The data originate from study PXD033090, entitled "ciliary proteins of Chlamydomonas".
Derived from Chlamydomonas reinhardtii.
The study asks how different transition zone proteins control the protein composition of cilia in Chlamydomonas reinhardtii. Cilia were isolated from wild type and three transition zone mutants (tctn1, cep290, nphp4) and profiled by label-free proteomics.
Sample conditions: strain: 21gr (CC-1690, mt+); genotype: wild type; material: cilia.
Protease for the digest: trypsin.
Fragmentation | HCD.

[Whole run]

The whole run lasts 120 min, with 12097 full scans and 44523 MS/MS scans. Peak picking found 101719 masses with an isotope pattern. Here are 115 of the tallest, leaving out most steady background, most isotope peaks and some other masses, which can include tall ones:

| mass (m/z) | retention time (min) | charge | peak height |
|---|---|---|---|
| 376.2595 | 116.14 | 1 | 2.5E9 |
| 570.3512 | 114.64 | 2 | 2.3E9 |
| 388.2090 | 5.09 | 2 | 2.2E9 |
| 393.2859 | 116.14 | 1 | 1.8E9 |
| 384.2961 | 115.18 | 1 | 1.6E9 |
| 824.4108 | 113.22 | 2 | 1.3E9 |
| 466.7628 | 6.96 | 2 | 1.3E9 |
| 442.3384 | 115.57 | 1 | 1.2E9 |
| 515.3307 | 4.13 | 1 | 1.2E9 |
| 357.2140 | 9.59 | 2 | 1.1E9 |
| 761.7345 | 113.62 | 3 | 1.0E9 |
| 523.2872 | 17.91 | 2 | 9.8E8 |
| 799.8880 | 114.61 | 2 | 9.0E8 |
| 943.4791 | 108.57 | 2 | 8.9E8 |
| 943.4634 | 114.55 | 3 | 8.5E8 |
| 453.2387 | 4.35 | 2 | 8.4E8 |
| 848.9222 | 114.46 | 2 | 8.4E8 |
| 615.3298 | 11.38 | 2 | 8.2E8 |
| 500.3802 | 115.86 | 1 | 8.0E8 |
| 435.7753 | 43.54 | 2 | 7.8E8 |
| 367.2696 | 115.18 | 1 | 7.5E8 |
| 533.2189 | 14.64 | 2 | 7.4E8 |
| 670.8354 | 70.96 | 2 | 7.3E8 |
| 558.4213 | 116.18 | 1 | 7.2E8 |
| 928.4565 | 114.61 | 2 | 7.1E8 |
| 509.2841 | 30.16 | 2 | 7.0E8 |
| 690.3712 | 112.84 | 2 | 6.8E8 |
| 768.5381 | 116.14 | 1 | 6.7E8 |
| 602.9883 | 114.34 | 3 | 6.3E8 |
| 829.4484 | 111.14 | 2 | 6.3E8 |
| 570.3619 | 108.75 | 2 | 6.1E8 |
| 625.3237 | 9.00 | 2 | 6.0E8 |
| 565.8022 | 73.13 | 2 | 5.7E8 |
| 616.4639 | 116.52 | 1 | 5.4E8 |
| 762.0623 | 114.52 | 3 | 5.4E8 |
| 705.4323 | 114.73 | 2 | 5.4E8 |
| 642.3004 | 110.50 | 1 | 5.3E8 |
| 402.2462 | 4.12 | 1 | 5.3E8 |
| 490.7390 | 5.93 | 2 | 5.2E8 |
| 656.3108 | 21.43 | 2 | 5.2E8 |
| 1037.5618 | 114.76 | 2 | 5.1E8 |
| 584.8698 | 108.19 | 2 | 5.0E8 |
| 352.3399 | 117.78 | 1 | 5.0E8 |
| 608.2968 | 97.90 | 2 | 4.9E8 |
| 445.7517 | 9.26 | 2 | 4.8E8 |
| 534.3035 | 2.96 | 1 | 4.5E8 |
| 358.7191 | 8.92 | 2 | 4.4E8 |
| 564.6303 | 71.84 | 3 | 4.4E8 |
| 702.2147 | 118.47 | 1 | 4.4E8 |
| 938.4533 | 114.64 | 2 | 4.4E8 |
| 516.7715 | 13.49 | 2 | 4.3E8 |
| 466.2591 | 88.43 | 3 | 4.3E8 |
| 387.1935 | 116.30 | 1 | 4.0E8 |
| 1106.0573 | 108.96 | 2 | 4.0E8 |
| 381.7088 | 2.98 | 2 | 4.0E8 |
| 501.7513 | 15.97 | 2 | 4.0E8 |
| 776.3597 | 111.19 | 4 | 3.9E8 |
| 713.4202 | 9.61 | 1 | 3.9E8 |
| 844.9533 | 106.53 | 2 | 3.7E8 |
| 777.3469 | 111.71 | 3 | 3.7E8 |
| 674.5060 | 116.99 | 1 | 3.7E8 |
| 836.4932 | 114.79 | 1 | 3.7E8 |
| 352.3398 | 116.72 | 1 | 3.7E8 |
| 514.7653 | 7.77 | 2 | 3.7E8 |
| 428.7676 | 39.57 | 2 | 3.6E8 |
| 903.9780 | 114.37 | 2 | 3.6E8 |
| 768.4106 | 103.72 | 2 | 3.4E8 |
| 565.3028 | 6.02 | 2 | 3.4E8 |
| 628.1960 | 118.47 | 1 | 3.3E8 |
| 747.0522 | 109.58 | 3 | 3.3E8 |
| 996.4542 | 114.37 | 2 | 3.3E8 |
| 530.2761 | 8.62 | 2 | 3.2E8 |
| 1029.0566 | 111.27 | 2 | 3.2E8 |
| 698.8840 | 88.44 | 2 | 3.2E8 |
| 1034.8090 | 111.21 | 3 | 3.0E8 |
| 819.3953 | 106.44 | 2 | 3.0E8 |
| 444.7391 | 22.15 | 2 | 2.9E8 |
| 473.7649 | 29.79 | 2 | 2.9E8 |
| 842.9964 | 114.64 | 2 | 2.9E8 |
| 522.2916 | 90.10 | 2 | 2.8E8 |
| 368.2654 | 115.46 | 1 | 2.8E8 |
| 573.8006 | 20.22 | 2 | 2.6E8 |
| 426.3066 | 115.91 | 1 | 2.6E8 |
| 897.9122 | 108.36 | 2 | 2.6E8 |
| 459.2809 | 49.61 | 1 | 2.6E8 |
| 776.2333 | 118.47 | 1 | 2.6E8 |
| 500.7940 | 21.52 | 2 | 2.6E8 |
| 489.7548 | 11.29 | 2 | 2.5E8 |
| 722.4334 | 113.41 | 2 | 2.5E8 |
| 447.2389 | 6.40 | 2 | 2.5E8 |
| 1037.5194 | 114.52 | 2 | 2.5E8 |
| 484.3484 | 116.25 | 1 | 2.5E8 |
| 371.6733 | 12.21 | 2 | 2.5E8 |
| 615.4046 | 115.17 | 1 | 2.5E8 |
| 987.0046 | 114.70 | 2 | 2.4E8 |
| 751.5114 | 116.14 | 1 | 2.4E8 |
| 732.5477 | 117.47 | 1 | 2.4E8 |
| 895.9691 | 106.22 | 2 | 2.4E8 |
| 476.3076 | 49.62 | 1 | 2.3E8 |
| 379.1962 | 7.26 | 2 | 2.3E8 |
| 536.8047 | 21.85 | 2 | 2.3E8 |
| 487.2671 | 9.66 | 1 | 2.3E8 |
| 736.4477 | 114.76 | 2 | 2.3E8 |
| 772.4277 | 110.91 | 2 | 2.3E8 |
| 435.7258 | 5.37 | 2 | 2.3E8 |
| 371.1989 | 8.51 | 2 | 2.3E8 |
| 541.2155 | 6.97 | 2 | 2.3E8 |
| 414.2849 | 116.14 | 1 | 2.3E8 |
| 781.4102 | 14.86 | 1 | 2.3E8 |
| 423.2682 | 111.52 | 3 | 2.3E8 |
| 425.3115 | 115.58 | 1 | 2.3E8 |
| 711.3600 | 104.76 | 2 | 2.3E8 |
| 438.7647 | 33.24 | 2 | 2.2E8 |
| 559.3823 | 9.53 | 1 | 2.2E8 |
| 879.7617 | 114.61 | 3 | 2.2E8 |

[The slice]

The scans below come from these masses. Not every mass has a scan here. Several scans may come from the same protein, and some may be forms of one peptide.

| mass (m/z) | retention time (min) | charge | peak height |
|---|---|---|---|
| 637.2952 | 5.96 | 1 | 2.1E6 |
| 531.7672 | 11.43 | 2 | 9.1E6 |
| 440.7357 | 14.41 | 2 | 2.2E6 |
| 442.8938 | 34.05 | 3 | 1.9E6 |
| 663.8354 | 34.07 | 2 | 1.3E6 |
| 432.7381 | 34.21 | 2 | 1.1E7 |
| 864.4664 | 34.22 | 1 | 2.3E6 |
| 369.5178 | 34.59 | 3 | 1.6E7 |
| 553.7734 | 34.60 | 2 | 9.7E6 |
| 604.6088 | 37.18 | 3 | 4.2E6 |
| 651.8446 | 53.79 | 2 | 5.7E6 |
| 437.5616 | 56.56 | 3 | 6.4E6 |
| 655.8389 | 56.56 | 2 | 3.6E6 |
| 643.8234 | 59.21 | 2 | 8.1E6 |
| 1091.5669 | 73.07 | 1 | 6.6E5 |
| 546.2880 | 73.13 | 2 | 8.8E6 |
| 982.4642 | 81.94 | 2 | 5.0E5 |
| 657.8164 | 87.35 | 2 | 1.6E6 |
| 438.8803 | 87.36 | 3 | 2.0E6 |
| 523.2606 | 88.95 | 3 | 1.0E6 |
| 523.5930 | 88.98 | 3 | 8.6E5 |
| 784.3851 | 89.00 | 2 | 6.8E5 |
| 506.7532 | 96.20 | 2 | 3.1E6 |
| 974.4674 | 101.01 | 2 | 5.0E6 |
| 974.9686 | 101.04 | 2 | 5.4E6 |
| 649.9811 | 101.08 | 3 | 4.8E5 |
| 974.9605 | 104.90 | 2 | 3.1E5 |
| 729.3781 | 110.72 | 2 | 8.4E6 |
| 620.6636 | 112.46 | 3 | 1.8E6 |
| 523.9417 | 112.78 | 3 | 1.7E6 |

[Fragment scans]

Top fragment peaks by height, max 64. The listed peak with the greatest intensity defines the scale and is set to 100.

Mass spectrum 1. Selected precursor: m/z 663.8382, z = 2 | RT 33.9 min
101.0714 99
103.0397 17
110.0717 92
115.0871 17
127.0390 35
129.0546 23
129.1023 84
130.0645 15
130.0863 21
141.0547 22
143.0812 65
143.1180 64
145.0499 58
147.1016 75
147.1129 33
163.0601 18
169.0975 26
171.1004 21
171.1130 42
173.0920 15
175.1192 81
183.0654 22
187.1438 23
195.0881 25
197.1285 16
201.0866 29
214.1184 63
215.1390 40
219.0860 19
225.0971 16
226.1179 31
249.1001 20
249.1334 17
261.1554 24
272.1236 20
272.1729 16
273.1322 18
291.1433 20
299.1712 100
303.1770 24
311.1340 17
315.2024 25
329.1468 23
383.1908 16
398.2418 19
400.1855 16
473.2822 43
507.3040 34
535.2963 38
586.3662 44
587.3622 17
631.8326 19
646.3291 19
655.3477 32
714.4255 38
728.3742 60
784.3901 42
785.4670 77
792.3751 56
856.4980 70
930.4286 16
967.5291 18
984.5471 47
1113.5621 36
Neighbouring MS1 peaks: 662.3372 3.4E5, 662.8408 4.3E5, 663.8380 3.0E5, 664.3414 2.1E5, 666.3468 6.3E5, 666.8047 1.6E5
Peptide call: GLQVHPTWM[Oxidation]NK [98%]
Assigned peaks:
m/z 101.0714: Imm-Q
m/z 110.0717: Imm-H
m/z 129.1023: y1-H2O
m/z 130.0863: y1-NH3
m/z 143.1180: a2
m/z 147.1129: y1
m/z 171.1130: b2
m/z 261.1554: y2
m/z 299.1712: b3
m/z 398.2418: b4
m/z 507.3040: a5
m/z 535.2963: b5
m/z 631.8326: precursor-CH4SO++
m/z 728.3742: y6-CH4SO
m/z 792.3751: y6

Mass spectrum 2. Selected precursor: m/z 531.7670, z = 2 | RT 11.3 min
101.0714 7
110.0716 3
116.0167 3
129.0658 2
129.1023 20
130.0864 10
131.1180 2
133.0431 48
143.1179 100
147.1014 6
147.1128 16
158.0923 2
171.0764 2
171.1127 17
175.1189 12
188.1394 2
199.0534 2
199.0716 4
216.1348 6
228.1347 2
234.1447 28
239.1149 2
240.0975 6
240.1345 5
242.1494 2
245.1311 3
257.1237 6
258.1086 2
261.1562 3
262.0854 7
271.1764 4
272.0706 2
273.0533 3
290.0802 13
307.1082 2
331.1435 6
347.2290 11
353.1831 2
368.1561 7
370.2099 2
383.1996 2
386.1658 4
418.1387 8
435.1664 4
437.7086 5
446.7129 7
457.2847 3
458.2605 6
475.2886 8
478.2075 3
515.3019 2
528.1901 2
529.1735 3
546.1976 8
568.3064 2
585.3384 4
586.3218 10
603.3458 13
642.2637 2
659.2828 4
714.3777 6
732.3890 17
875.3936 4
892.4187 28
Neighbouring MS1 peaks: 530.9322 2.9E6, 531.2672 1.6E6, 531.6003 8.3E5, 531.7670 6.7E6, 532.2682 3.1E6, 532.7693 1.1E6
Peptide call: GLC[Carbamidomethyl]EQQLSK [99%]
Assigned peaks:
m/z 101.0714: Imm-Q
m/z 129.1023: y1-H2O
m/z 130.0864: y1-NH3
m/z 133.0431: Imm-C(cam)
m/z 143.1179: a2
m/z 147.1128: y1
m/z 171.1127: b2
m/z 216.1348: y2-H2O
m/z 234.1447: y2
m/z 240.0975: internal EQ-H2O
m/z 242.1494: internal QL
m/z 257.1237: internal QQ
m/z 258.1086: internal EQ
m/z 262.0854: internal C[Carbamidomethyl]E-CO
m/z 272.0706: internal C[Carbamidomethyl]E-H2O
m/z 290.0802: internal C[Carbamidomethyl]E
m/z 331.1435: b3
m/z 347.2290: y3
m/z 368.1561: internal EQQ-H2O
m/z 370.2099: internal QQL
m/z 386.1658: internal EQQ
m/z 418.1387: internal C[Carbamidomethyl]EQ
m/z 437.7086: y7-H2O++
m/z 446.7129: y7++
m/z 458.2605: y4-NH3
m/z 475.2886: y4
m/z 546.1976: internal C[Carbamidomethyl]EQQ
m/z 585.3384: y5-H2O
m/z 586.3218: y5-NH3
m/z 603.3458: y5
m/z 714.3777: y6-H2O
m/z 732.3890: y6
m/z 875.3936: y7-NH3
m/z 892.4187: y7

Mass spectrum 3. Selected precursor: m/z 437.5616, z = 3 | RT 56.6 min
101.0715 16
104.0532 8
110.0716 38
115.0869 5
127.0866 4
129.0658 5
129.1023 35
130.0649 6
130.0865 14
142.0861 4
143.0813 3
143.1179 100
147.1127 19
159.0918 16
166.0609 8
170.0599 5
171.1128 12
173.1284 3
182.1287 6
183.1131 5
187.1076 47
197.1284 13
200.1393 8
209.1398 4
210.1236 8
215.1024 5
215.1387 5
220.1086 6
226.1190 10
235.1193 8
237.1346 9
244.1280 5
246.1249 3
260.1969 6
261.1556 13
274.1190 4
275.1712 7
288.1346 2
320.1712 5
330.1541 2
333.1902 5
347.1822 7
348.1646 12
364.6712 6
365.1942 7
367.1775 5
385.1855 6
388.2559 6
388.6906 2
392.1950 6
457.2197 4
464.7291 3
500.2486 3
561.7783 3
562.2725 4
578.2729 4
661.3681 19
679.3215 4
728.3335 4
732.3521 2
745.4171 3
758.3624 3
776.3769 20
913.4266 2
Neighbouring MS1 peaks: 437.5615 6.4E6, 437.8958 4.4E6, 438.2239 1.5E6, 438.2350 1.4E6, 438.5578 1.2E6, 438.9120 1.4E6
Relative to scan 1, this peptide measures about 16.00 Da lighter. Recurring here: scan 1's b2, y1 and y2. Moved by the same mass: that scan's y6 to 776.3769.
Peptide call: GLQVHPTWMNK [99%]
Assigned peaks:
m/z 101.0715: Imm-Q
m/z 104.0532: Imm-M
m/z 110.0716: Imm-H
m/z 129.1023: y1-H2O
m/z 130.0865: y1-NH3
m/z 143.1179: a2
m/z 147.1127: y1
m/z 159.0918: Imm-W
m/z 171.1128: b2
m/z 209.1398: internal VH-CO
m/z 235.1193: internal HP
m/z 237.1346: internal VH
m/z 244.1280: y2-NH3
m/z 261.1556: y2
m/z 288.1346: internal TW
m/z 365.1942: internal QVH
m/z 367.1775: internal PTW-H2O
m/z 385.1855: internal PTW
m/z 388.6906: y6++
m/z 392.1950: y3
m/z 457.2197: y7++
m/z 561.7783: y9-H2O++
m/z 562.2725: y9-NH3++
m/z 578.2729: y4
m/z 679.3215: y5
m/z 758.3624: y6-H2O
m/z 776.3769: y6
m/z 913.4266: y7

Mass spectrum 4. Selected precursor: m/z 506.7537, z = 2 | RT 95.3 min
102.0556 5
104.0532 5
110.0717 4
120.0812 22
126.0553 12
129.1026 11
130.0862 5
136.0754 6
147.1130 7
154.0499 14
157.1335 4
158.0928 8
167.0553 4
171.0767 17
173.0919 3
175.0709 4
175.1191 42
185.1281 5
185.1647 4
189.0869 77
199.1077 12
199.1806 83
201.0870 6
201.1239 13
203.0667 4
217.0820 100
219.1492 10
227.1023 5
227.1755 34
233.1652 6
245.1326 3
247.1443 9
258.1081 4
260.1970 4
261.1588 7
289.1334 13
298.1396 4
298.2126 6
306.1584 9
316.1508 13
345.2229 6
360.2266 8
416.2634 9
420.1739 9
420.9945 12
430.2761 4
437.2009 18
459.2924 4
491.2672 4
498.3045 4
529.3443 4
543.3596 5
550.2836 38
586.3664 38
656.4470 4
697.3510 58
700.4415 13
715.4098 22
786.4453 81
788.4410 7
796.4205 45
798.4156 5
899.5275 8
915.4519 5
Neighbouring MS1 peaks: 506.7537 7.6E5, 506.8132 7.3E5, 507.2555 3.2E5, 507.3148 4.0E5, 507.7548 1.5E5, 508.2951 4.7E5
Peptide call: SEVFLMMR [99%]
Assigned peaks:
m/z 102.0556: Imm-E
m/z 104.0532: Imm-M
m/z 120.0812: Imm-F
m/z 158.0928: y1-NH3
m/z 175.1191: y1
m/z 189.0869: a2
m/z 217.0820: b2
m/z 219.1492: internal VF-CO
m/z 233.1652: internal FL-CO
m/z 245.1326: internal LM
m/z 247.1443: internal VF
m/z 261.1588: internal FL
m/z 289.1334: y2-NH3
m/z 298.1396: b3-H2O
m/z 306.1584: y2
m/z 316.1508: b3
m/z 360.2266: internal VFL
m/z 420.1739: y3-NH3
m/z 437.2009: y3
m/z 491.2672: internal VFLM
m/z 550.2836: y4
m/z 697.3510: y5
m/z 796.4205: y6

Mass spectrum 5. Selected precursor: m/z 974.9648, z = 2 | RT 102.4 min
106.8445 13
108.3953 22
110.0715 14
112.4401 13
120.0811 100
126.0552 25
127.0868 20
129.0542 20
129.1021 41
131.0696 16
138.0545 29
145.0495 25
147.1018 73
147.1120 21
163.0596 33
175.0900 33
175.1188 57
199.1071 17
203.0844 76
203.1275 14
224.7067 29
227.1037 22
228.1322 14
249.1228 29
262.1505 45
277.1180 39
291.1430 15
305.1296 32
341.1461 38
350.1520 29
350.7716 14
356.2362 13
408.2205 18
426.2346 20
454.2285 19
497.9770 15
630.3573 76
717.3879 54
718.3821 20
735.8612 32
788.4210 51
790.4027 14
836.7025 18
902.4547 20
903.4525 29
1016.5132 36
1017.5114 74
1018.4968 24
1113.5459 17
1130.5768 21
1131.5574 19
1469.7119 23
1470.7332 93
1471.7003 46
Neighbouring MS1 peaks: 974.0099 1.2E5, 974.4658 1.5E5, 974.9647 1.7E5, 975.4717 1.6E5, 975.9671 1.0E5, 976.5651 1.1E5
Peptide call: AMFEPENLNN[Deamidated]ASPATVSR [80%]; or AMFEPENLN[Deamidated]NASPATVSR [5%]
Too few site-determining ions to place the modification firmly.
Assigned peaks under the best match:
m/z 120.0811: Imm-F
m/z 175.0900: a2
m/z 175.1188: y1
m/z 199.1071: internal EP-CO
m/z 203.0844: b2
m/z 227.1037: internal EP
m/z 228.1322: internal NL
m/z 249.1228: internal FE-CO
m/z 262.1505: y2
m/z 277.1180: internal FE
m/z 341.1461: internal PEN
m/z 350.1520: b3
m/z 454.2285: internal PENL
m/z 630.3573: y6
m/z 717.3879: y7
m/z 735.8612: y14++
m/z 788.4210: y8
m/z 903.4525: y9
m/z 1113.5459: y11-NH3
m/z 1130.5768: y11

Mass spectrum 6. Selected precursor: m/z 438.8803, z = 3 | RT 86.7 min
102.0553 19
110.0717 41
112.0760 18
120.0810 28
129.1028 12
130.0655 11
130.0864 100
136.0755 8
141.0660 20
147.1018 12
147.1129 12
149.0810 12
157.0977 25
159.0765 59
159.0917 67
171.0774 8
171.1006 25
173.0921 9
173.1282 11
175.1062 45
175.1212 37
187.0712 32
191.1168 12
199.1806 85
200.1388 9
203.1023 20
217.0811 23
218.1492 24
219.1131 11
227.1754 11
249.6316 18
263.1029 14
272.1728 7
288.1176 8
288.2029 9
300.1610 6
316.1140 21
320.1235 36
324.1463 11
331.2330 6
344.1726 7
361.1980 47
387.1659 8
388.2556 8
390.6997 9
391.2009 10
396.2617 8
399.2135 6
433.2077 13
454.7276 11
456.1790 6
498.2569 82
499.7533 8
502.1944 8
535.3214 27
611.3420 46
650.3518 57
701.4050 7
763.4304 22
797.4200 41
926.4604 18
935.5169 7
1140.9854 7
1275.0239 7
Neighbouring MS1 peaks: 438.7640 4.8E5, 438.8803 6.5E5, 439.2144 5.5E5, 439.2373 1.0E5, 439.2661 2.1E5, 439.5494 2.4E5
Peptide call: TTDAEWLHWR [99%]
Assigned peaks:
m/z 102.0553: Imm-E
m/z 110.0717: Imm-H
m/z 159.0917: Imm-W
m/z 175.1062: a2
m/z 175.1212: y1
m/z 203.1023: b2
m/z 249.6316: y3++
m/z 288.1176: internal TDA
m/z 316.1140: internal DAE
m/z 344.1726: y2-NH3
m/z 361.1980: y2
m/z 387.1659: internal AEW
m/z 390.6997: y5-NH3++
m/z 399.2135: y5++
m/z 433.2077: precursor-NH3+++
m/z 454.7276: y6-H2O++
m/z 498.2569: y3
m/z 502.1944: internal DAEW
m/z 611.3420: y4
m/z 797.4200: y5
m/z 926.4604: y6

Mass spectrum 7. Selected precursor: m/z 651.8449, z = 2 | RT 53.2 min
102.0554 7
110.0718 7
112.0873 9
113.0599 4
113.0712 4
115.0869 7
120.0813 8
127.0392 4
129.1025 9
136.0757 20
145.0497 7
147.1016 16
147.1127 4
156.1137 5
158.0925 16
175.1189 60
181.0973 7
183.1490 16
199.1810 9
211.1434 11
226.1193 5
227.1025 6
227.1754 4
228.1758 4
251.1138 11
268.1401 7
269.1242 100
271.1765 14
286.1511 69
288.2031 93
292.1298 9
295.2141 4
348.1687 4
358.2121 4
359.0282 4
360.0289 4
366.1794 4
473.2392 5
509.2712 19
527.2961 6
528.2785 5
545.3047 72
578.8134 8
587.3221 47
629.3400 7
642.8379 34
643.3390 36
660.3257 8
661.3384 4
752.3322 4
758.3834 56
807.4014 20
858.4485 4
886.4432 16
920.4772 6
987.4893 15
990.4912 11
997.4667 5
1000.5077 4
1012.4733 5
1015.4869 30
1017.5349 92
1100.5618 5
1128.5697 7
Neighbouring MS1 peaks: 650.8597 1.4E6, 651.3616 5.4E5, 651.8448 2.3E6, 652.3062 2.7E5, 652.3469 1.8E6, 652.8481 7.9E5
Peptide call: ERPLFDQELR [99%]
Assigned peaks:
m/z 102.0554: a1
m/z 112.0873: Imm-R-NH3
m/z 120.0813: Imm-F
m/z 158.0925: y1-NH3
m/z 175.1189: y1
m/z 183.1490: internal PL-CO
m/z 211.1434: internal PL
m/z 268.1401: b2-H2O
m/z 269.1242: b2-NH3
m/z 271.1765: y2-NH3
m/z 286.1511: b2
m/z 288.2031: y2
m/z 358.2121: internal PLF
m/z 366.1794: b3-NH3
m/z 473.2392: internal PLFD
m/z 509.2712: y8++
m/z 527.2961: y4-H2O
m/z 528.2785: y4-NH3
m/z 545.3047: y4
m/z 578.8134: y9-NH3++
m/z 587.3221: y9++
m/z 642.8379: precursor-H2O++
m/z 643.3390: precursor-H2O++ isotope
m/z 660.3257: y5
m/z 758.3834: b6
m/z 807.4014: y6
m/z 858.4485: a7
m/z 886.4432: b7
m/z 920.4772: y7
m/z 987.4893: a8
m/z 997.4667: b8-H2O
m/z 1000.5077: y8-NH3
m/z 1015.4869: b8
m/z 1017.5349: y8
m/z 1128.5697: b9

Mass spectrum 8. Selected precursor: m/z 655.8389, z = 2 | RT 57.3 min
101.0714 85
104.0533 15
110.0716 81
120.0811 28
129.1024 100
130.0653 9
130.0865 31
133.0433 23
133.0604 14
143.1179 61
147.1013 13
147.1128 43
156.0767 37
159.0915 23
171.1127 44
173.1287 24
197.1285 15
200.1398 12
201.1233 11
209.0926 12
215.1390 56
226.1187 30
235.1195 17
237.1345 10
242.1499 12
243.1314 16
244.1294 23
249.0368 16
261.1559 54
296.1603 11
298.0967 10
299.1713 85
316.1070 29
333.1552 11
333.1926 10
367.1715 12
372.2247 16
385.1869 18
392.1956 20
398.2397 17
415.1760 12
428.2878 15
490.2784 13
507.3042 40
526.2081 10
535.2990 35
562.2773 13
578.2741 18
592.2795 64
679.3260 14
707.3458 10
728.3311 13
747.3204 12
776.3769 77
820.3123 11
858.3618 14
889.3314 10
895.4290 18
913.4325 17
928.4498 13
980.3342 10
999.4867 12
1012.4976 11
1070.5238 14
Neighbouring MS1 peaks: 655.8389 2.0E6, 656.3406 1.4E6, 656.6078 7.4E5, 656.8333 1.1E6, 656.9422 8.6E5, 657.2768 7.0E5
The same neutral mass as scan 3, in a different charge state. Recurring here: scan 3's b2, y1, y2, y3, y4, y5, y6 and y7.
Peptide call: GLQVHPTWMNK [99%]
Assigned peaks:
m/z 101.0714: Imm-Q
m/z 104.0533: Imm-M
m/z 110.0716: Imm-H
m/z 129.1024: y1-H2O
m/z 130.0865: y1-NH3
m/z 143.1179: a2
m/z 147.1128: y1
m/z 159.0915: Imm-W
m/z 171.1127: b2
m/z 235.1195: internal HP
m/z 237.1345: internal VH
m/z 242.1499: internal LQ
m/z 244.1294: y2-NH3
m/z 261.1559: y2
m/z 299.1713: b3
m/z 385.1869: internal PTW
m/z 392.1956: y3
m/z 398.2397: b4
m/z 507.3042: a5
m/z 535.2990: b5
m/z 578.2741: y4
m/z 679.3260: y5
m/z 776.3769: y6
m/z 895.4290: y7-H2O
m/z 913.4325: y7
m/z 1012.4976: y8

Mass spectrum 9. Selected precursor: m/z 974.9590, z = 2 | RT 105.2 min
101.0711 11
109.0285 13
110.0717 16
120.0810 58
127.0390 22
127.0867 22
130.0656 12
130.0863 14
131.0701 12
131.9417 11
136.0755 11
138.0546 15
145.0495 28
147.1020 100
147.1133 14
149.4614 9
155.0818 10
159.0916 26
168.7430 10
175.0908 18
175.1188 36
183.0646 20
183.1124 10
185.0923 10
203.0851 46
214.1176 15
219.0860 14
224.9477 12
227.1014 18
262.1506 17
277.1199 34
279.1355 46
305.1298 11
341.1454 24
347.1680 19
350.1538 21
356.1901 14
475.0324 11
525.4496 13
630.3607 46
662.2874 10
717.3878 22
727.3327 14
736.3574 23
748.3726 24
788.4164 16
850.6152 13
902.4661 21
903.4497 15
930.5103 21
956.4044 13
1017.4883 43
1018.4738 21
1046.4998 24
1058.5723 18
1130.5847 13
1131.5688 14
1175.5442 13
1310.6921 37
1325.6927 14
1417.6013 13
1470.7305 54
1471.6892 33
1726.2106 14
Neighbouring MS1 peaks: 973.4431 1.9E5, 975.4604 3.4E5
Peptide call: AMFEPENLNN[Deamidated]ASPATVSR [55%]; or AMFEPENLN[Deamidated]NASPATVSR [45%]
Too few site-determining ions to place the modification firmly.
Assigned peaks under the best match:
m/z 120.0810: Imm-F
m/z 175.0908: a2
m/z 175.1188: y1
m/z 203.0851: b2
m/z 262.1506: y2
m/z 341.1454: internal PEN
m/z 350.1538: b3
m/z 630.3607: y6
m/z 717.3878: y7
m/z 788.4164: y8
m/z 903.4497: y9
m/z 1017.4883: y10
m/z 1130.5847: y11
m/z 1470.7305: y14

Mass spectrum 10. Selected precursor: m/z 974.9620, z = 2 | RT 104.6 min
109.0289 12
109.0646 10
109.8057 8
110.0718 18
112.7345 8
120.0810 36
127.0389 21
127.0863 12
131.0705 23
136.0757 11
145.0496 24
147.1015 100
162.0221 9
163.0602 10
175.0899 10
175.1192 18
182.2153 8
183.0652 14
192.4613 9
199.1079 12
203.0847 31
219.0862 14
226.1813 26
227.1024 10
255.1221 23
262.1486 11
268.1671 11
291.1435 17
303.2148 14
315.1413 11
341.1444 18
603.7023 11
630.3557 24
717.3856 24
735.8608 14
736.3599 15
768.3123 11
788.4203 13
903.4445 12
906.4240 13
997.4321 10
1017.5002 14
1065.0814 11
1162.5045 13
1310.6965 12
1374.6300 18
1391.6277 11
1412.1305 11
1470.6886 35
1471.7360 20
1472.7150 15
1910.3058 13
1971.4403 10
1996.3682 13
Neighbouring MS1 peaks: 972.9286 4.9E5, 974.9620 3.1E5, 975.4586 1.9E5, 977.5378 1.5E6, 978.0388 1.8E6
Peptide call: AMFEPENLNN[Deamidated]ASPATVSR [95%]
Assigned peaks:
m/z 120.0810: Imm-F
m/z 175.0899: a2
m/z 175.1192: y1
m/z 203.0847: b2
m/z 262.1486: y2
m/z 341.1444: internal PEN
m/z 630.3557: y6
m/z 717.3856: y7
m/z 735.8608: y14++
m/z 736.3599: y14++ isotope
m/z 788.4203: y8
m/z 903.4445: y9
m/z 1017.5002: y10

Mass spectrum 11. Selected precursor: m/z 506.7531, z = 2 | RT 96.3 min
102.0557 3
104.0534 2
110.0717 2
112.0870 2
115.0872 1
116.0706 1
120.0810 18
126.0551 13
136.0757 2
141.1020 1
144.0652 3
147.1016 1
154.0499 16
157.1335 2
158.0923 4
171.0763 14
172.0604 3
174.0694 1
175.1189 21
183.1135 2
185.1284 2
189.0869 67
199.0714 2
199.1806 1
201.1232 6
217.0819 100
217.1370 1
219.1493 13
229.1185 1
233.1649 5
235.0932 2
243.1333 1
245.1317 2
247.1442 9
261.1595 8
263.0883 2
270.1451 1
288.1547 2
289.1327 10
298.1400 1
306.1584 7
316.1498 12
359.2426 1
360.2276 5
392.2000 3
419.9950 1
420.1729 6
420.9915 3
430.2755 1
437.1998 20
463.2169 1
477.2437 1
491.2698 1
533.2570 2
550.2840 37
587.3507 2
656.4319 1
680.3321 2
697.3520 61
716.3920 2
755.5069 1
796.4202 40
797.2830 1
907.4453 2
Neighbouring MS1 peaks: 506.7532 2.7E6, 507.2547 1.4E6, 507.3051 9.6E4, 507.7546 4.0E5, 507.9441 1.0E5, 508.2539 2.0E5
Same precursor as scan 4. Shared peaks include scan 4's b2, b3, y1, y2, y3, y4, y5 and y6.
Peptide call: SEVFLMMR [99%]
Assigned peaks:
m/z 102.0557: Imm-E
m/z 104.0534: Imm-M
m/z 112.0870: Imm-R-NH3
m/z 120.0810: Imm-F
m/z 158.0923: y1-NH3
m/z 175.1189: y1
m/z 189.0869: a2
m/z 199.0714: b2-H2O
m/z 201.1232: internal EV-CO
m/z 217.0819: b2
m/z 217.1370: internal LM-CO
m/z 219.1493: internal VF-CO
m/z 229.1185: internal EV
m/z 233.1649: internal FL-CO
m/z 235.0932: internal MM-CO
m/z 245.1317: internal LM
m/z 247.1442: internal VF
m/z 261.1595: internal FL
m/z 263.0883: internal MM
m/z 288.1547: a3
m/z 289.1327: y2-NH3
m/z 298.1400: b3-H2O
m/z 306.1584: y2
m/z 316.1498: b3
m/z 360.2276: internal VFL
m/z 392.2000: internal FLM
m/z 420.1729: y3-NH3
m/z 437.1998: y3
m/z 463.2169: b4
m/z 491.2698: internal VFLM
m/z 533.2570: y4-NH3
m/z 550.2840: y4
m/z 680.3321: y5-NH3
m/z 697.3520: y5
m/z 796.4202: y6
m/z 907.4453: y7-H2O

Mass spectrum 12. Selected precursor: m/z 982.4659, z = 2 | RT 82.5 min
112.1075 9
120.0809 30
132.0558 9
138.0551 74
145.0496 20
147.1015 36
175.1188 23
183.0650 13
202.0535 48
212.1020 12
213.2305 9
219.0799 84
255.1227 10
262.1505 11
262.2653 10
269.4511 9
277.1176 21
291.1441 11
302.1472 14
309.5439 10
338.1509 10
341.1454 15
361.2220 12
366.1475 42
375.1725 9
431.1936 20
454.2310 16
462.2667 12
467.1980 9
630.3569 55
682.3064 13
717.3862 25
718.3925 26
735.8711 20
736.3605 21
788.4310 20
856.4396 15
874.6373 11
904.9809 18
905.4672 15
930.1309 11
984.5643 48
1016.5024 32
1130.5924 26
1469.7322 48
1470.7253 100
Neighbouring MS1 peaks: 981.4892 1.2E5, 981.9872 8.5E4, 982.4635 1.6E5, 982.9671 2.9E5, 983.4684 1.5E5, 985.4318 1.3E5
Compared with scan 10, this peptide measures about 15.01 Da heavier. Recurring here: scan 10's y1, y2, y6, y7 and y8.
Peptide call: AM[Oxidation]FEPENLNNASPATVSR [99%]
Assigned peaks:
m/z 120.0809: Imm-F
m/z 175.1188: y1
m/z 219.0799: b2
m/z 262.1505: y2
m/z 302.1472: b3-CH4SO
m/z 338.1509: a3
m/z 341.1454: internal PEN
m/z 361.2220: y3
m/z 366.1475: b3
m/z 431.1936: b4-CH4SO
m/z 454.2310: internal PENL
m/z 462.2667: y4
m/z 630.3569: y6
m/z 717.3862: y7
m/z 788.4310: y8
m/z 1016.5024: y10
m/z 1469.7322: y14

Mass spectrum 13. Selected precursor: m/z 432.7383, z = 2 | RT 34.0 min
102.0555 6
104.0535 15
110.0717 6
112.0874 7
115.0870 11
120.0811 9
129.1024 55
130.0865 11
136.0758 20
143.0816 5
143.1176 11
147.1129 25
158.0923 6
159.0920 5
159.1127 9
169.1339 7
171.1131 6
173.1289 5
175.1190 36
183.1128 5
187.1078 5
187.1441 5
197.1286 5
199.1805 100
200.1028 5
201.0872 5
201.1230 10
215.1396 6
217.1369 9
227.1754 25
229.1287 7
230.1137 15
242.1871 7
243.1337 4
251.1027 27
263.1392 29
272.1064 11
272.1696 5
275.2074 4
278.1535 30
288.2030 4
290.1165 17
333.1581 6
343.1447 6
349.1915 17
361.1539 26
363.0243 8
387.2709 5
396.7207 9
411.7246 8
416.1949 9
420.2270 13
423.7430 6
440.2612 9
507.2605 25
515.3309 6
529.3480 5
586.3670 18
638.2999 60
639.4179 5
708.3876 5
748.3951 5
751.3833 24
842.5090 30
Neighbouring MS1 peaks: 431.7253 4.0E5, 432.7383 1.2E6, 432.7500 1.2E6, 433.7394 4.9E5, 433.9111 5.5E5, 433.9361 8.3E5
Peptide call: ILMSAAMK [99%]
Assigned peaks:
m/z 104.0535: Imm-M
m/z 129.1024: y1-H2O
m/z 130.0865: y1-NH3
m/z 147.1129: y1
m/z 199.1805: a2
m/z 227.1754: b2
m/z 230.1137: internal SAA
m/z 272.1064: internal MSA-H2O
m/z 278.1535: y2
m/z 290.1165: internal MSA
m/z 349.1915: y3
m/z 361.1539: internal MSAA
m/z 420.2270: y4
m/z 507.2605: y5
m/z 638.2999: y6
m/z 751.3833: y7

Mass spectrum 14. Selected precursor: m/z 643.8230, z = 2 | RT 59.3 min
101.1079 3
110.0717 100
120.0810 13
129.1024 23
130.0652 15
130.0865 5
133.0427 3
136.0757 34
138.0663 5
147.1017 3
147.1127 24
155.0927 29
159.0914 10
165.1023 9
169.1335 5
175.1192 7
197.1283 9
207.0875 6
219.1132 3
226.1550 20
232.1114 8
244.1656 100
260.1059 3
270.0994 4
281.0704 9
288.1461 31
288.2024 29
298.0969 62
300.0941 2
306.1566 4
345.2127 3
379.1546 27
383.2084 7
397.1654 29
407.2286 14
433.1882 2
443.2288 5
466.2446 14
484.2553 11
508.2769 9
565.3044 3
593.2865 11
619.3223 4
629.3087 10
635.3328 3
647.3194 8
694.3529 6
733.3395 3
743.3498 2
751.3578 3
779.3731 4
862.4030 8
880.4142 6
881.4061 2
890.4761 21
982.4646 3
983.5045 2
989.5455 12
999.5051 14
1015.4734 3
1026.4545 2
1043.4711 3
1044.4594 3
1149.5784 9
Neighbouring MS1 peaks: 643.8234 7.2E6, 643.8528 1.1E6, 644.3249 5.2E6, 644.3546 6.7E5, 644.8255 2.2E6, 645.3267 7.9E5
Peptide call: HC[Carbamidomethyl]VPVWTYPK [99%]
Assigned peaks:
m/z 101.1079: Imm-K
m/z 110.0717: Imm-H
m/z 129.1024: y1-H2O
m/z 130.0865: y1-NH3
m/z 133.0427: Imm-C(cam)
m/z 136.0757: Imm-Y
m/z 147.1127: y1
m/z 159.0914: Imm-W
m/z 169.1335: internal VP-CO
m/z 197.1283: internal VP
m/z 226.1550: y2-H2O
m/z 232.1114: internal C[Carbamidomethyl]V-CO
m/z 244.1656: y2
m/z 260.1059: internal C[Carbamidomethyl]V
m/z 270.0994: a2
m/z 298.0969: b2
m/z 379.1546: b3-H2O
m/z 383.2084: internal PVW
m/z 397.1654: b3
m/z 407.2286: y3
m/z 484.2553: internal PVWT
m/z 508.2769: y4
m/z 593.2865: b5
m/z 647.3194: internal PVWTY
m/z 694.3529: y5
m/z 779.3731: b6
m/z 862.4030: b7-H2O
m/z 880.4142: b7
m/z 890.4761: y7
m/z 989.5455: y8
m/z 1043.4711: b8
m/z 1149.5784: y9

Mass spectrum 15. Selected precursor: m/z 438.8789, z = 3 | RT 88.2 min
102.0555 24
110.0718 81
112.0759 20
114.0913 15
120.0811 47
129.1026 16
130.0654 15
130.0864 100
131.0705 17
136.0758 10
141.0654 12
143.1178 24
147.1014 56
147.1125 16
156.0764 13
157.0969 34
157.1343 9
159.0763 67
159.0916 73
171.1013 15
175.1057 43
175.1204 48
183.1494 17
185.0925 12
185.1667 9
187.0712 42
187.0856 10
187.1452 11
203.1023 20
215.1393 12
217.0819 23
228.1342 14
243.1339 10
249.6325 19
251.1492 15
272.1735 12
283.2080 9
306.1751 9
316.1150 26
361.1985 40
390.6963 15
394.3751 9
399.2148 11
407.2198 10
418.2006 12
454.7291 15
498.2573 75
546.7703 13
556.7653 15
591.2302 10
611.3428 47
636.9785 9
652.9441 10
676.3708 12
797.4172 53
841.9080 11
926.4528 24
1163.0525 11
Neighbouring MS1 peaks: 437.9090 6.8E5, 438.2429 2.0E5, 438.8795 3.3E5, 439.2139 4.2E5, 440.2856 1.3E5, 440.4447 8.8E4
Same precursor as scan 6, but 2 min later. Shared peaks include scan 6's y1, y2, y3, y3++, y4, y5, y5++ and y6.
Peptide call: TTDAEWLHWR [99%]
Assigned peaks:
m/z 102.0555: Imm-E
m/z 110.0718: Imm-H
m/z 159.0763: internal DA-CO
m/z 159.0916: Imm-W
m/z 175.1057: a2
m/z 175.1204: y1
m/z 185.0925: b2-H2O
m/z 187.0712: internal DA
m/z 203.1023: b2
m/z 217.0819: internal TD
m/z 249.6325: y3++
m/z 251.1492: internal LH
m/z 306.1751: y4++
m/z 316.1150: internal DAE
m/z 361.1985: y2
m/z 390.6963: y5-NH3++
m/z 399.2148: y5++
m/z 454.7291: y6-H2O++
m/z 498.2573: y3
m/z 556.7653: y8++
m/z 611.3428: y4
m/z 797.4172: y5
m/z 926.4528: y6

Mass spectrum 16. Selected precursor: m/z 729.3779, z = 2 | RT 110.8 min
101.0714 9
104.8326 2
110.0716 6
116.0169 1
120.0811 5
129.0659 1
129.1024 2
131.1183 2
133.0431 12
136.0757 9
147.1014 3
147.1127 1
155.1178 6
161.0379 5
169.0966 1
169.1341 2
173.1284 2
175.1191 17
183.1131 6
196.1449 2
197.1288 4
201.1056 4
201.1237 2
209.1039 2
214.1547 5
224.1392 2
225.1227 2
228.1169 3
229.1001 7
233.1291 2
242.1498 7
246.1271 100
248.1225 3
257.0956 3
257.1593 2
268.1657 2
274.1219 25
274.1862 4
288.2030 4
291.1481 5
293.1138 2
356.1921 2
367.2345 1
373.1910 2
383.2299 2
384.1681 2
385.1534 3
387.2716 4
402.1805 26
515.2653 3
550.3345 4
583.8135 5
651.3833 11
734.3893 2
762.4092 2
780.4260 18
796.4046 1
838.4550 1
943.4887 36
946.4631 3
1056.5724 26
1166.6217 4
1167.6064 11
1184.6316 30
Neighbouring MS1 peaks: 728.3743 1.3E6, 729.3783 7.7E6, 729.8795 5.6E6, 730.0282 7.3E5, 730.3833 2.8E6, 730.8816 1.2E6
Peptide call: C[Carbamidomethyl]IQLYETYLVR [99%]
Assigned peaks:
m/z 101.0714: Imm-Q
m/z 133.0431: a1
m/z 136.0757: Imm-Y
m/z 175.1191: y1
m/z 214.1547: internal IQ-CO
m/z 242.1498: internal IQ
m/z 246.1271: a2
m/z 257.1593: y2-NH3
m/z 274.1219: b2
m/z 274.1862: y2
m/z 293.1138: internal YE
m/z 384.1681: b3-H2O
m/z 385.1534: b3-NH3
m/z 387.2716: y3
m/z 402.1805: b3
m/z 515.2653: b4
m/z 550.3345: y4
m/z 583.8135: y9-H2O++
m/z 651.3833: y5
m/z 762.4092: y6-H2O
m/z 780.4260: y6
m/z 943.4887: y7
m/z 1056.5724: y8
m/z 1166.6217: y9-H2O
m/z 1167.6064: y9-NH3
m/z 1184.6316: y9

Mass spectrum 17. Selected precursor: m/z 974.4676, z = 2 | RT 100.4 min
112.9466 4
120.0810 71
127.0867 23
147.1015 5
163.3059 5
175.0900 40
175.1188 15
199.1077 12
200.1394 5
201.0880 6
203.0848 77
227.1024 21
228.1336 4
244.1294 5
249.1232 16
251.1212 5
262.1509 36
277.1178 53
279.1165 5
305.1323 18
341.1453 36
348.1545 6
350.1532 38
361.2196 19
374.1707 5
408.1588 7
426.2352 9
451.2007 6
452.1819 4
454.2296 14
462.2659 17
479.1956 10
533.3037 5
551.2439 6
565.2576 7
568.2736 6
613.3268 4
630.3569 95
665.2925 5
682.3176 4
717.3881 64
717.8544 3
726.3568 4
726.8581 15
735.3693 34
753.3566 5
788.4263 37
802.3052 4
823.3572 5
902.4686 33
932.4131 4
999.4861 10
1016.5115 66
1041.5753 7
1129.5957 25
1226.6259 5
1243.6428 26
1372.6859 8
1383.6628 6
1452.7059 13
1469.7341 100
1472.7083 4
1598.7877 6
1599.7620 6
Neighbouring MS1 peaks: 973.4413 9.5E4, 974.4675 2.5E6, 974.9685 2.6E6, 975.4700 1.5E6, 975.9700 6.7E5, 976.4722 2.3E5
Against scan 10, this peptide measures about 0.99 Da lighter. Shared peaks include scan 10's b2, y1, y2, y6, y7 and y8. Shifted by that mass, divided by the ion's charge: that scan's y9 to 902.4686, y10 to 1016.5115, y14++ to 735.3693.
Peptide call: AMFEPENLNNASPATVSR [99%]
Assigned peaks:
m/z 120.0810: Imm-F
m/z 175.0900: a2
m/z 175.1188: y1
m/z 199.1077: internal EP-CO
m/z 200.1394: internal NL-CO
m/z 203.0848: b2
m/z 227.1024: internal EP
m/z 228.1336: internal NL
m/z 249.1232: internal FE-CO
m/z 251.1212: internal MF-CO
m/z 262.1509: y2
m/z 277.1178: internal FE
m/z 279.1165: internal MF
m/z 341.1453: internal PEN
m/z 350.1532: b3
m/z 361.2196: y3
m/z 374.1707: internal FEP
m/z 408.1588: internal MFE
m/z 451.2007: a4
m/z 454.2296: internal PENL
m/z 462.2659: y4
m/z 479.1956: b4
m/z 533.3037: y5
m/z 568.2736: internal PENLN
m/z 613.3268: y6-NH3
m/z 630.3569: y6
m/z 682.3176: internal PENLNN
m/z 717.3881: y7
m/z 726.8581: y14-NH3++
m/z 735.3693: y14++
m/z 788.4263: y8
m/z 802.3052: b7-NH3
m/z 902.4686: y9
m/z 932.4131: b8
m/z 999.4861: y10-NH3
m/z 1016.5115: y10
m/z 1129.5957: y11
m/z 1243.6428: y12
m/z 1372.6859: y13
m/z 1452.7059: y14-NH3
m/z 1469.7341: y14
m/z 1598.7877: y15

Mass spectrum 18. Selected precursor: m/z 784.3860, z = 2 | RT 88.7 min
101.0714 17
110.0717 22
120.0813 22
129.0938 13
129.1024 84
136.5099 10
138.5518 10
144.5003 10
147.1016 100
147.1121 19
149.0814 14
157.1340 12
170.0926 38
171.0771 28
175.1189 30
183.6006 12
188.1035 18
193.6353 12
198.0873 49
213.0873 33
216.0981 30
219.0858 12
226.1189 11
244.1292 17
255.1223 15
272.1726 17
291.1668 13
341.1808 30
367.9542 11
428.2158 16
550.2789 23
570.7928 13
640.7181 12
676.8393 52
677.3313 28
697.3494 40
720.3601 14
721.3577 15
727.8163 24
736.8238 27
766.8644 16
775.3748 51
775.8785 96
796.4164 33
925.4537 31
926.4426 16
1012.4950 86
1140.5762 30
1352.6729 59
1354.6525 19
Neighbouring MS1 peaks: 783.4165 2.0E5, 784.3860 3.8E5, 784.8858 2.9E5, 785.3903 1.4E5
Compared with scan 4, this peptide measures about 555.26 Da heavier. Shared peaks include scan 4's y1, y4, y5 and y6.
Peptide call: QSPDKSEVFLMMR [99%]
Assigned peaks:
m/z 101.0714: a1
m/z 120.0813: Imm-F
m/z 175.1189: y1
m/z 188.1035: a2
m/z 198.0873: b2-H2O
m/z 213.0873: internal PD
m/z 216.0981: b2
m/z 244.1292: internal DK
m/z 341.1808: internal PDK
m/z 428.2158: internal SPDK
m/z 550.2789: y4
m/z 570.7928: y9++
m/z 676.8393: y11++
m/z 697.3494: y5
m/z 720.3601: y12++
m/z 775.3748: precursor-H2O++
m/z 775.8785: precursor-NH3++
m/z 796.4164: y6
m/z 925.4537: y7
m/z 1012.4950: y8
m/z 1140.5762: y9
m/z 1352.6729: y11

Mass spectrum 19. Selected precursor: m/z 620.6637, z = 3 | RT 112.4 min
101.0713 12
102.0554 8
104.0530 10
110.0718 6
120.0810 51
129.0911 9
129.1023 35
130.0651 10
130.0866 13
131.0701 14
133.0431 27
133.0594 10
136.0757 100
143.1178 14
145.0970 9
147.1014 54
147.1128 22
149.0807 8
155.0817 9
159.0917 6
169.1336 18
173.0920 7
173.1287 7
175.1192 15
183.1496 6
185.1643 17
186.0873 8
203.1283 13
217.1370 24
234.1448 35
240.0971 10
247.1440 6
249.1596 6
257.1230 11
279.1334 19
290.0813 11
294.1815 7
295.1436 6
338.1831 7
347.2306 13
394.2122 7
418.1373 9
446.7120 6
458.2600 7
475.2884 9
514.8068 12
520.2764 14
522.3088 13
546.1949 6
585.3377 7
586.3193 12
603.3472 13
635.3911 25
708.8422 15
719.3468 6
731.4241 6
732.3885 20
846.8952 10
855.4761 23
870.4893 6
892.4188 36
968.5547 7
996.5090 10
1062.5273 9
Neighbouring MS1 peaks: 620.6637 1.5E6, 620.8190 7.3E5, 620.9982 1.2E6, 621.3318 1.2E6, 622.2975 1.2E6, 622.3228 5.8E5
Against scan 2, this peptide measures about 797.45 Da heavier. The peaks in common include that scan's y1, y2, y3, y4, y5, y6, y7 and y7++. Moved by the same mass: that scan's b2 to 968.5547 (b8 here).
Peptide call: KFFVLYGLC[Carbamidomethyl]EQQLSK [99%]
Assigned peaks:
m/z 101.0713: Imm-Q
m/z 102.0554: Imm-E
m/z 120.0810: Imm-F
m/z 129.1023: y1-H2O
m/z 130.0866: y1-NH3
m/z 133.0431: Imm-C(cam)
m/z 136.0757: Imm-Y
m/z 147.1128: y1
m/z 234.1448: y2
m/z 247.1440: internal FV
m/z 257.1230: internal QQ
m/z 290.0813: internal C[Carbamidomethyl]E
m/z 295.1436: internal FF
m/z 347.2306: y3
m/z 394.2122: internal FFV
m/z 418.1373: internal C[Carbamidomethyl]EQ
m/z 446.7120: y7++
m/z 458.2600: y4-NH3
m/z 475.2884: y4
m/z 522.3088: b4
m/z 546.1949: internal C[Carbamidomethyl]EQQ
m/z 585.3377: y5-H2O
m/z 586.3193: y5-NH3
m/z 603.3472: y5
m/z 635.3911: b5
m/z 732.3885: y6
m/z 855.4761: b7
m/z 892.4188: y7
m/z 968.5547: b8
m/z 1062.5273: y9

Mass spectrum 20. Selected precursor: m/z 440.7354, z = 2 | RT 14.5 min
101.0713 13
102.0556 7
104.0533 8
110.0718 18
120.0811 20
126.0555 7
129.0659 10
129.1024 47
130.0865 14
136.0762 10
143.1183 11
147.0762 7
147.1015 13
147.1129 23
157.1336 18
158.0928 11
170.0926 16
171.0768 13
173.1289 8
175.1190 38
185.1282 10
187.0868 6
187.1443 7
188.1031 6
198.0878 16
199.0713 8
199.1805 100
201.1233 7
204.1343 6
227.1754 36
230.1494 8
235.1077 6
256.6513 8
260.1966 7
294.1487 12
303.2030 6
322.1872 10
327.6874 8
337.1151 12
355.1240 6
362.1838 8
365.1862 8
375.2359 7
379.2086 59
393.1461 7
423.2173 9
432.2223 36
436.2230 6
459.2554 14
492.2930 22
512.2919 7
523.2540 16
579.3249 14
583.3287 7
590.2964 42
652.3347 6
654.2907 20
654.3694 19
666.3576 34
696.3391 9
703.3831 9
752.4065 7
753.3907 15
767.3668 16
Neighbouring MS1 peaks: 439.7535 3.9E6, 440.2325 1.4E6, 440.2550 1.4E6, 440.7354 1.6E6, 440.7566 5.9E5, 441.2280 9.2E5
Compared with scan 13, the neutral mass is about 15.99 Da heavier. The peaks in common include that scan's b2 and y1. Shifted by that mass: scan 13's y2 to 294.1487, y3 to 365.1862, y4 to 436.2230, y5 to 523.2540, y6 to 654.2907.
Peptide call: ILMSAAM[Oxidation]K [99%]
Assigned peaks:
m/z 104.0533: Imm-M
m/z 129.1024: y1-H2O
m/z 130.0865: y1-NH3
m/z 147.1129: y1
m/z 199.1805: a2
m/z 227.1754: b2
m/z 230.1494: y2-CH4SO
m/z 294.1487: y2
m/z 365.1862: y3
m/z 432.2223: precursor-NH3++
m/z 436.2230: y4
m/z 459.2554: y5-CH4SO
m/z 523.2540: y5
m/z 590.2964: y6-CH4SO
m/z 654.2907: y6
m/z 703.3831: y7-CH4SO

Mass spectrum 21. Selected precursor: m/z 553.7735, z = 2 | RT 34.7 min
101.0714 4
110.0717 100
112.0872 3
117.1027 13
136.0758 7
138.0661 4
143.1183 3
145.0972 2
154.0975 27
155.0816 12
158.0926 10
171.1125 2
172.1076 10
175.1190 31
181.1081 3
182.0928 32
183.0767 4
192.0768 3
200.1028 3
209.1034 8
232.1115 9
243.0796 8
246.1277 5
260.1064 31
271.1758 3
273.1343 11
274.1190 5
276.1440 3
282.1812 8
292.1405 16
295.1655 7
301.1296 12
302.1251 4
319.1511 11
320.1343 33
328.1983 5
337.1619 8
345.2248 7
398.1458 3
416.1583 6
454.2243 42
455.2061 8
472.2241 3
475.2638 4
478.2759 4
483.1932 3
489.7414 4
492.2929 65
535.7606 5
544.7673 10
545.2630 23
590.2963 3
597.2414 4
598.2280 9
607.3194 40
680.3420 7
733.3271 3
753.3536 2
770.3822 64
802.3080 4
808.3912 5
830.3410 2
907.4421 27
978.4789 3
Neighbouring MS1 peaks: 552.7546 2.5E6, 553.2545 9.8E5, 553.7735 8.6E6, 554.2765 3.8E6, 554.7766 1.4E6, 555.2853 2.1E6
Peptide call: QAHYDFGLR [99%]
Assigned peaks:
m/z 101.0714: a1
m/z 110.0717: Imm-H
m/z 112.0872: Imm-R-NH3
m/z 136.0758: Imm-Y
m/z 143.1183: internal GL-CO
m/z 158.0926: y1-NH3
m/z 171.1125: internal GL
m/z 172.1076: a2
m/z 175.1190: y1
m/z 181.1081: internal AH-CO
m/z 182.0928: b2-H2O
m/z 183.0767: b2-NH3
m/z 200.1028: b2
m/z 209.1034: internal AH
m/z 271.1758: y2-NH3
m/z 273.1343: internal HY-CO
m/z 301.1296: internal HY
m/z 319.1511: b3-H2O
m/z 320.1343: b3-NH3
m/z 328.1983: y3-NH3
m/z 337.1619: b3
m/z 345.2248: y3
m/z 416.1583: internal HYD
m/z 454.2243: y7++
m/z 475.2638: y4-NH3
m/z 483.1932: b4-NH3
m/z 489.7414: y8++
m/z 492.2929: y4
m/z 544.7673: precursor-H2O++
m/z 545.2630: precursor-NH3++
m/z 590.2963: y5-NH3
m/z 597.2414: b5-H2O
m/z 598.2280: b5-NH3
m/z 607.3194: y5
m/z 753.3536: y6-NH3
m/z 770.3822: y6
m/z 802.3080: b7-NH3
m/z 907.4421: y7
m/z 978.4789: y8

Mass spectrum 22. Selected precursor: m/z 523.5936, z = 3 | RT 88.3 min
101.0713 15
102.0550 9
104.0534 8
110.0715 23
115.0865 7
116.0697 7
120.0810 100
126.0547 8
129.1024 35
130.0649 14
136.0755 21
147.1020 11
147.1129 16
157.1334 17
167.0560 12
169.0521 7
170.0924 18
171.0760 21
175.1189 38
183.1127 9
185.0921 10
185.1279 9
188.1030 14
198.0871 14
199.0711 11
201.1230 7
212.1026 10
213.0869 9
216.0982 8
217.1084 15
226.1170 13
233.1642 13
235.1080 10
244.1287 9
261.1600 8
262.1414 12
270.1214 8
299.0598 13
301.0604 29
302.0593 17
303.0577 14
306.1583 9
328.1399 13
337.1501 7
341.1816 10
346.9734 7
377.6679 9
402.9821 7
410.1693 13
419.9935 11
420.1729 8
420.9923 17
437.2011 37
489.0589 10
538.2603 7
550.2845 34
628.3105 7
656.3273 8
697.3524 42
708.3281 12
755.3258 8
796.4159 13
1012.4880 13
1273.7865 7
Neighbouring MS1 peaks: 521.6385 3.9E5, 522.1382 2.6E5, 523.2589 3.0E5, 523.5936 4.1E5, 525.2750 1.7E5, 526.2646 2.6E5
Peptide call: QSPDKSEVFLMMR picked at isotope +1 [99%]
Assigned peaks:
m/z 101.0713: a1
m/z 102.0550: Imm-E
m/z 104.0534: Imm-M
m/z 120.0810: Imm-F
m/z 175.1189: y1
m/z 185.0921: internal SP
m/z 188.1030: a2
m/z 198.0871: b2-H2O
m/z 199.0711: b2-NH3
m/z 213.0869: internal PD
m/z 216.0982: b2
m/z 233.1642: internal FL-CO
m/z 244.1287: internal DK
m/z 261.1600: internal FL
m/z 270.1214: b5-NH3++
m/z 306.1583: y2
m/z 341.1816: internal PDK
m/z 377.6679: b7-H2O++
m/z 410.1693: b4-H2O
m/z 420.1729: y3-NH3
m/z 437.2011: y3
m/z 538.2603: b5-H2O
m/z 550.2845: y4
m/z 628.3105: y10++
m/z 656.3273: internal PDKSEV
m/z 697.3524: y5
m/z 755.3258: b7-NH3
m/z 796.4159: y6
m/z 1012.4880: y8

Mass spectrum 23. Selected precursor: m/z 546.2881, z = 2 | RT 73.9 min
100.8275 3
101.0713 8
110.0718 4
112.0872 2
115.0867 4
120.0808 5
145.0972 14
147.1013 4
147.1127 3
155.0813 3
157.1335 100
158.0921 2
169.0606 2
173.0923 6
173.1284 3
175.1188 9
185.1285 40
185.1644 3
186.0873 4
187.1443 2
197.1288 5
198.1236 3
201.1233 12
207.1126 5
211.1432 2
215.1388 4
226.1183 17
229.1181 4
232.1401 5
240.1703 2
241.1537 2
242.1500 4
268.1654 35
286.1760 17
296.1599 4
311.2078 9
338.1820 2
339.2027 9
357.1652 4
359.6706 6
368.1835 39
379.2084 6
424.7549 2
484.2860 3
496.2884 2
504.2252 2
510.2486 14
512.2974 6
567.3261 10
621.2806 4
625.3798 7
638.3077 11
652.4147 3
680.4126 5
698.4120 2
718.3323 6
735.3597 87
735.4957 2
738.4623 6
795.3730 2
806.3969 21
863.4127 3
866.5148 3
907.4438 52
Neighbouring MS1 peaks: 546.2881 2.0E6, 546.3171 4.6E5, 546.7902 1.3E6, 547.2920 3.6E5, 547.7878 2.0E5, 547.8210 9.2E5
Peptide call: AITAPQMFGR [99%]
Assigned peaks:
m/z 101.0713: Imm-Q
m/z 112.0872: Imm-R-NH3
m/z 120.0808: Imm-F
m/z 145.0972: internal TA-CO
m/z 155.0813: internal TA-H2O
m/z 157.1335: a2
m/z 158.0921: y1-NH3
m/z 173.0923: internal TA
m/z 175.1188: y1
m/z 185.1285: b2
m/z 187.1443: internal IT-CO
m/z 197.1288: internal IT-H2O
m/z 198.1236: internal PQ-CO
m/z 215.1388: internal IT
m/z 226.1183: internal PQ
m/z 232.1401: y2
m/z 268.1654: b3-H2O
m/z 286.1760: b3
m/z 339.2027: b4-H2O
m/z 359.6706: y6-NH3++
m/z 368.1835: y6++
m/z 379.2084: y3
m/z 504.2252: internal PQMF
m/z 510.2486: y4
m/z 621.2806: y5-NH3
m/z 638.3077: y5
m/z 718.3323: y6-NH3
m/z 735.3597: y6
m/z 806.3969: y7
m/z 907.4438: y8

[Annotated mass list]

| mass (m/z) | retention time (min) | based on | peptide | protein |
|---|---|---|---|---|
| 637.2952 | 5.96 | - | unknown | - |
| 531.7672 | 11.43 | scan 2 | GLC[Carbamidomethyl]EQQLSK | ODA2 |
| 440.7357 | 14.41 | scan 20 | ILMSAAM[Oxidation]K | ODA2 |
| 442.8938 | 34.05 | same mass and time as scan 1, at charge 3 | GLQVHPTWM[Oxidation]NK | ODA2 |
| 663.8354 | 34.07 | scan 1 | GLQVHPTWM[Oxidation]NK | ODA2 |
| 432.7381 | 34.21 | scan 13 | ILMSAAMK | ODA2 |
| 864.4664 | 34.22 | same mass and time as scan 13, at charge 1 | ILMSAAMK | ODA2 |
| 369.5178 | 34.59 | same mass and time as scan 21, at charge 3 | QAHYDFGLR | ODA2 |
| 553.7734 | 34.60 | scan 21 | QAHYDFGLR | ODA2 |
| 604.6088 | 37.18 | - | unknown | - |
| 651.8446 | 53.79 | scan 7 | ERPLFDQELR | ODA2 |
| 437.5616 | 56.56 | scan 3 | GLQVHPTWMNK | ODA2 |
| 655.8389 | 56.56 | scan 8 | GLQVHPTWMNK | ODA2 |
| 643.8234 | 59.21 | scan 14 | HC[Carbamidomethyl]VPVWTYPK | ODA2 |
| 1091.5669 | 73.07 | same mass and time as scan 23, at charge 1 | AITAPQMFGR | ODA2 |
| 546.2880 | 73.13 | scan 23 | AITAPQMFGR | ODA2 |
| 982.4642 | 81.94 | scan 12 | AM[Oxidation]FEPENLNNASPATVSR | ODA2 |
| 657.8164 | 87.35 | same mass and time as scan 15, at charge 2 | TTDAEWLHWR | ODA2 |
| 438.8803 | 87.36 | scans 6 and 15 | TTDAEWLHWR | ODA2 |
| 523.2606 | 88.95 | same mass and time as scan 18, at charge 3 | QSPDKSEVFLMMR | ODA2 |
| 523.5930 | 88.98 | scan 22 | QSPDKSEVFLMMR picked at isotope +1 | ODA2 |
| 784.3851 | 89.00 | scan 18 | QSPDKSEVFLMMR | ODA2 |
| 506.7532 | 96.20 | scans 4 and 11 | SEVFLMMR | ODA2 |
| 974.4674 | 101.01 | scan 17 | AMFEPENLNNASPATVSR | ODA2 |
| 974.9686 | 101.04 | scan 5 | AMFEPENLNN[Deamidated]ASPATVSR (site uncertain) | ODA2 |
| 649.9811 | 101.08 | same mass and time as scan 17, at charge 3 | AMFEPENLNNASPATVSR | ODA2 |
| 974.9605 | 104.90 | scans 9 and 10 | AMFEPENLNN[Deamidated]ASPATVSR | ODA2 |
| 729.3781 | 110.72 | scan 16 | C[Carbamidomethyl]IQLYETYLVR | ODA2 |
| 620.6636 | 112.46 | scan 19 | KFFVLYGLC[Carbamidomethyl]EQQLSK | ODA2 |
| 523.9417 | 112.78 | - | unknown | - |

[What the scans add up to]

- Scans 1, 2, 3, 4, 5, 6, 7, 8, 9, 10, 11, 12, 13, 14, 15, 16, 17, 18, 19, 20, 21, 22 and 23: 13 peptides of Dynein gamma chain, flagellar outer arm (ODA2, Q39575). These scans cover residues 1971-1994, 2009-2021, 2071-2092, 2132-2141, 2203-2228, 2336-2345 and 2368-2387 of its 4485 residues.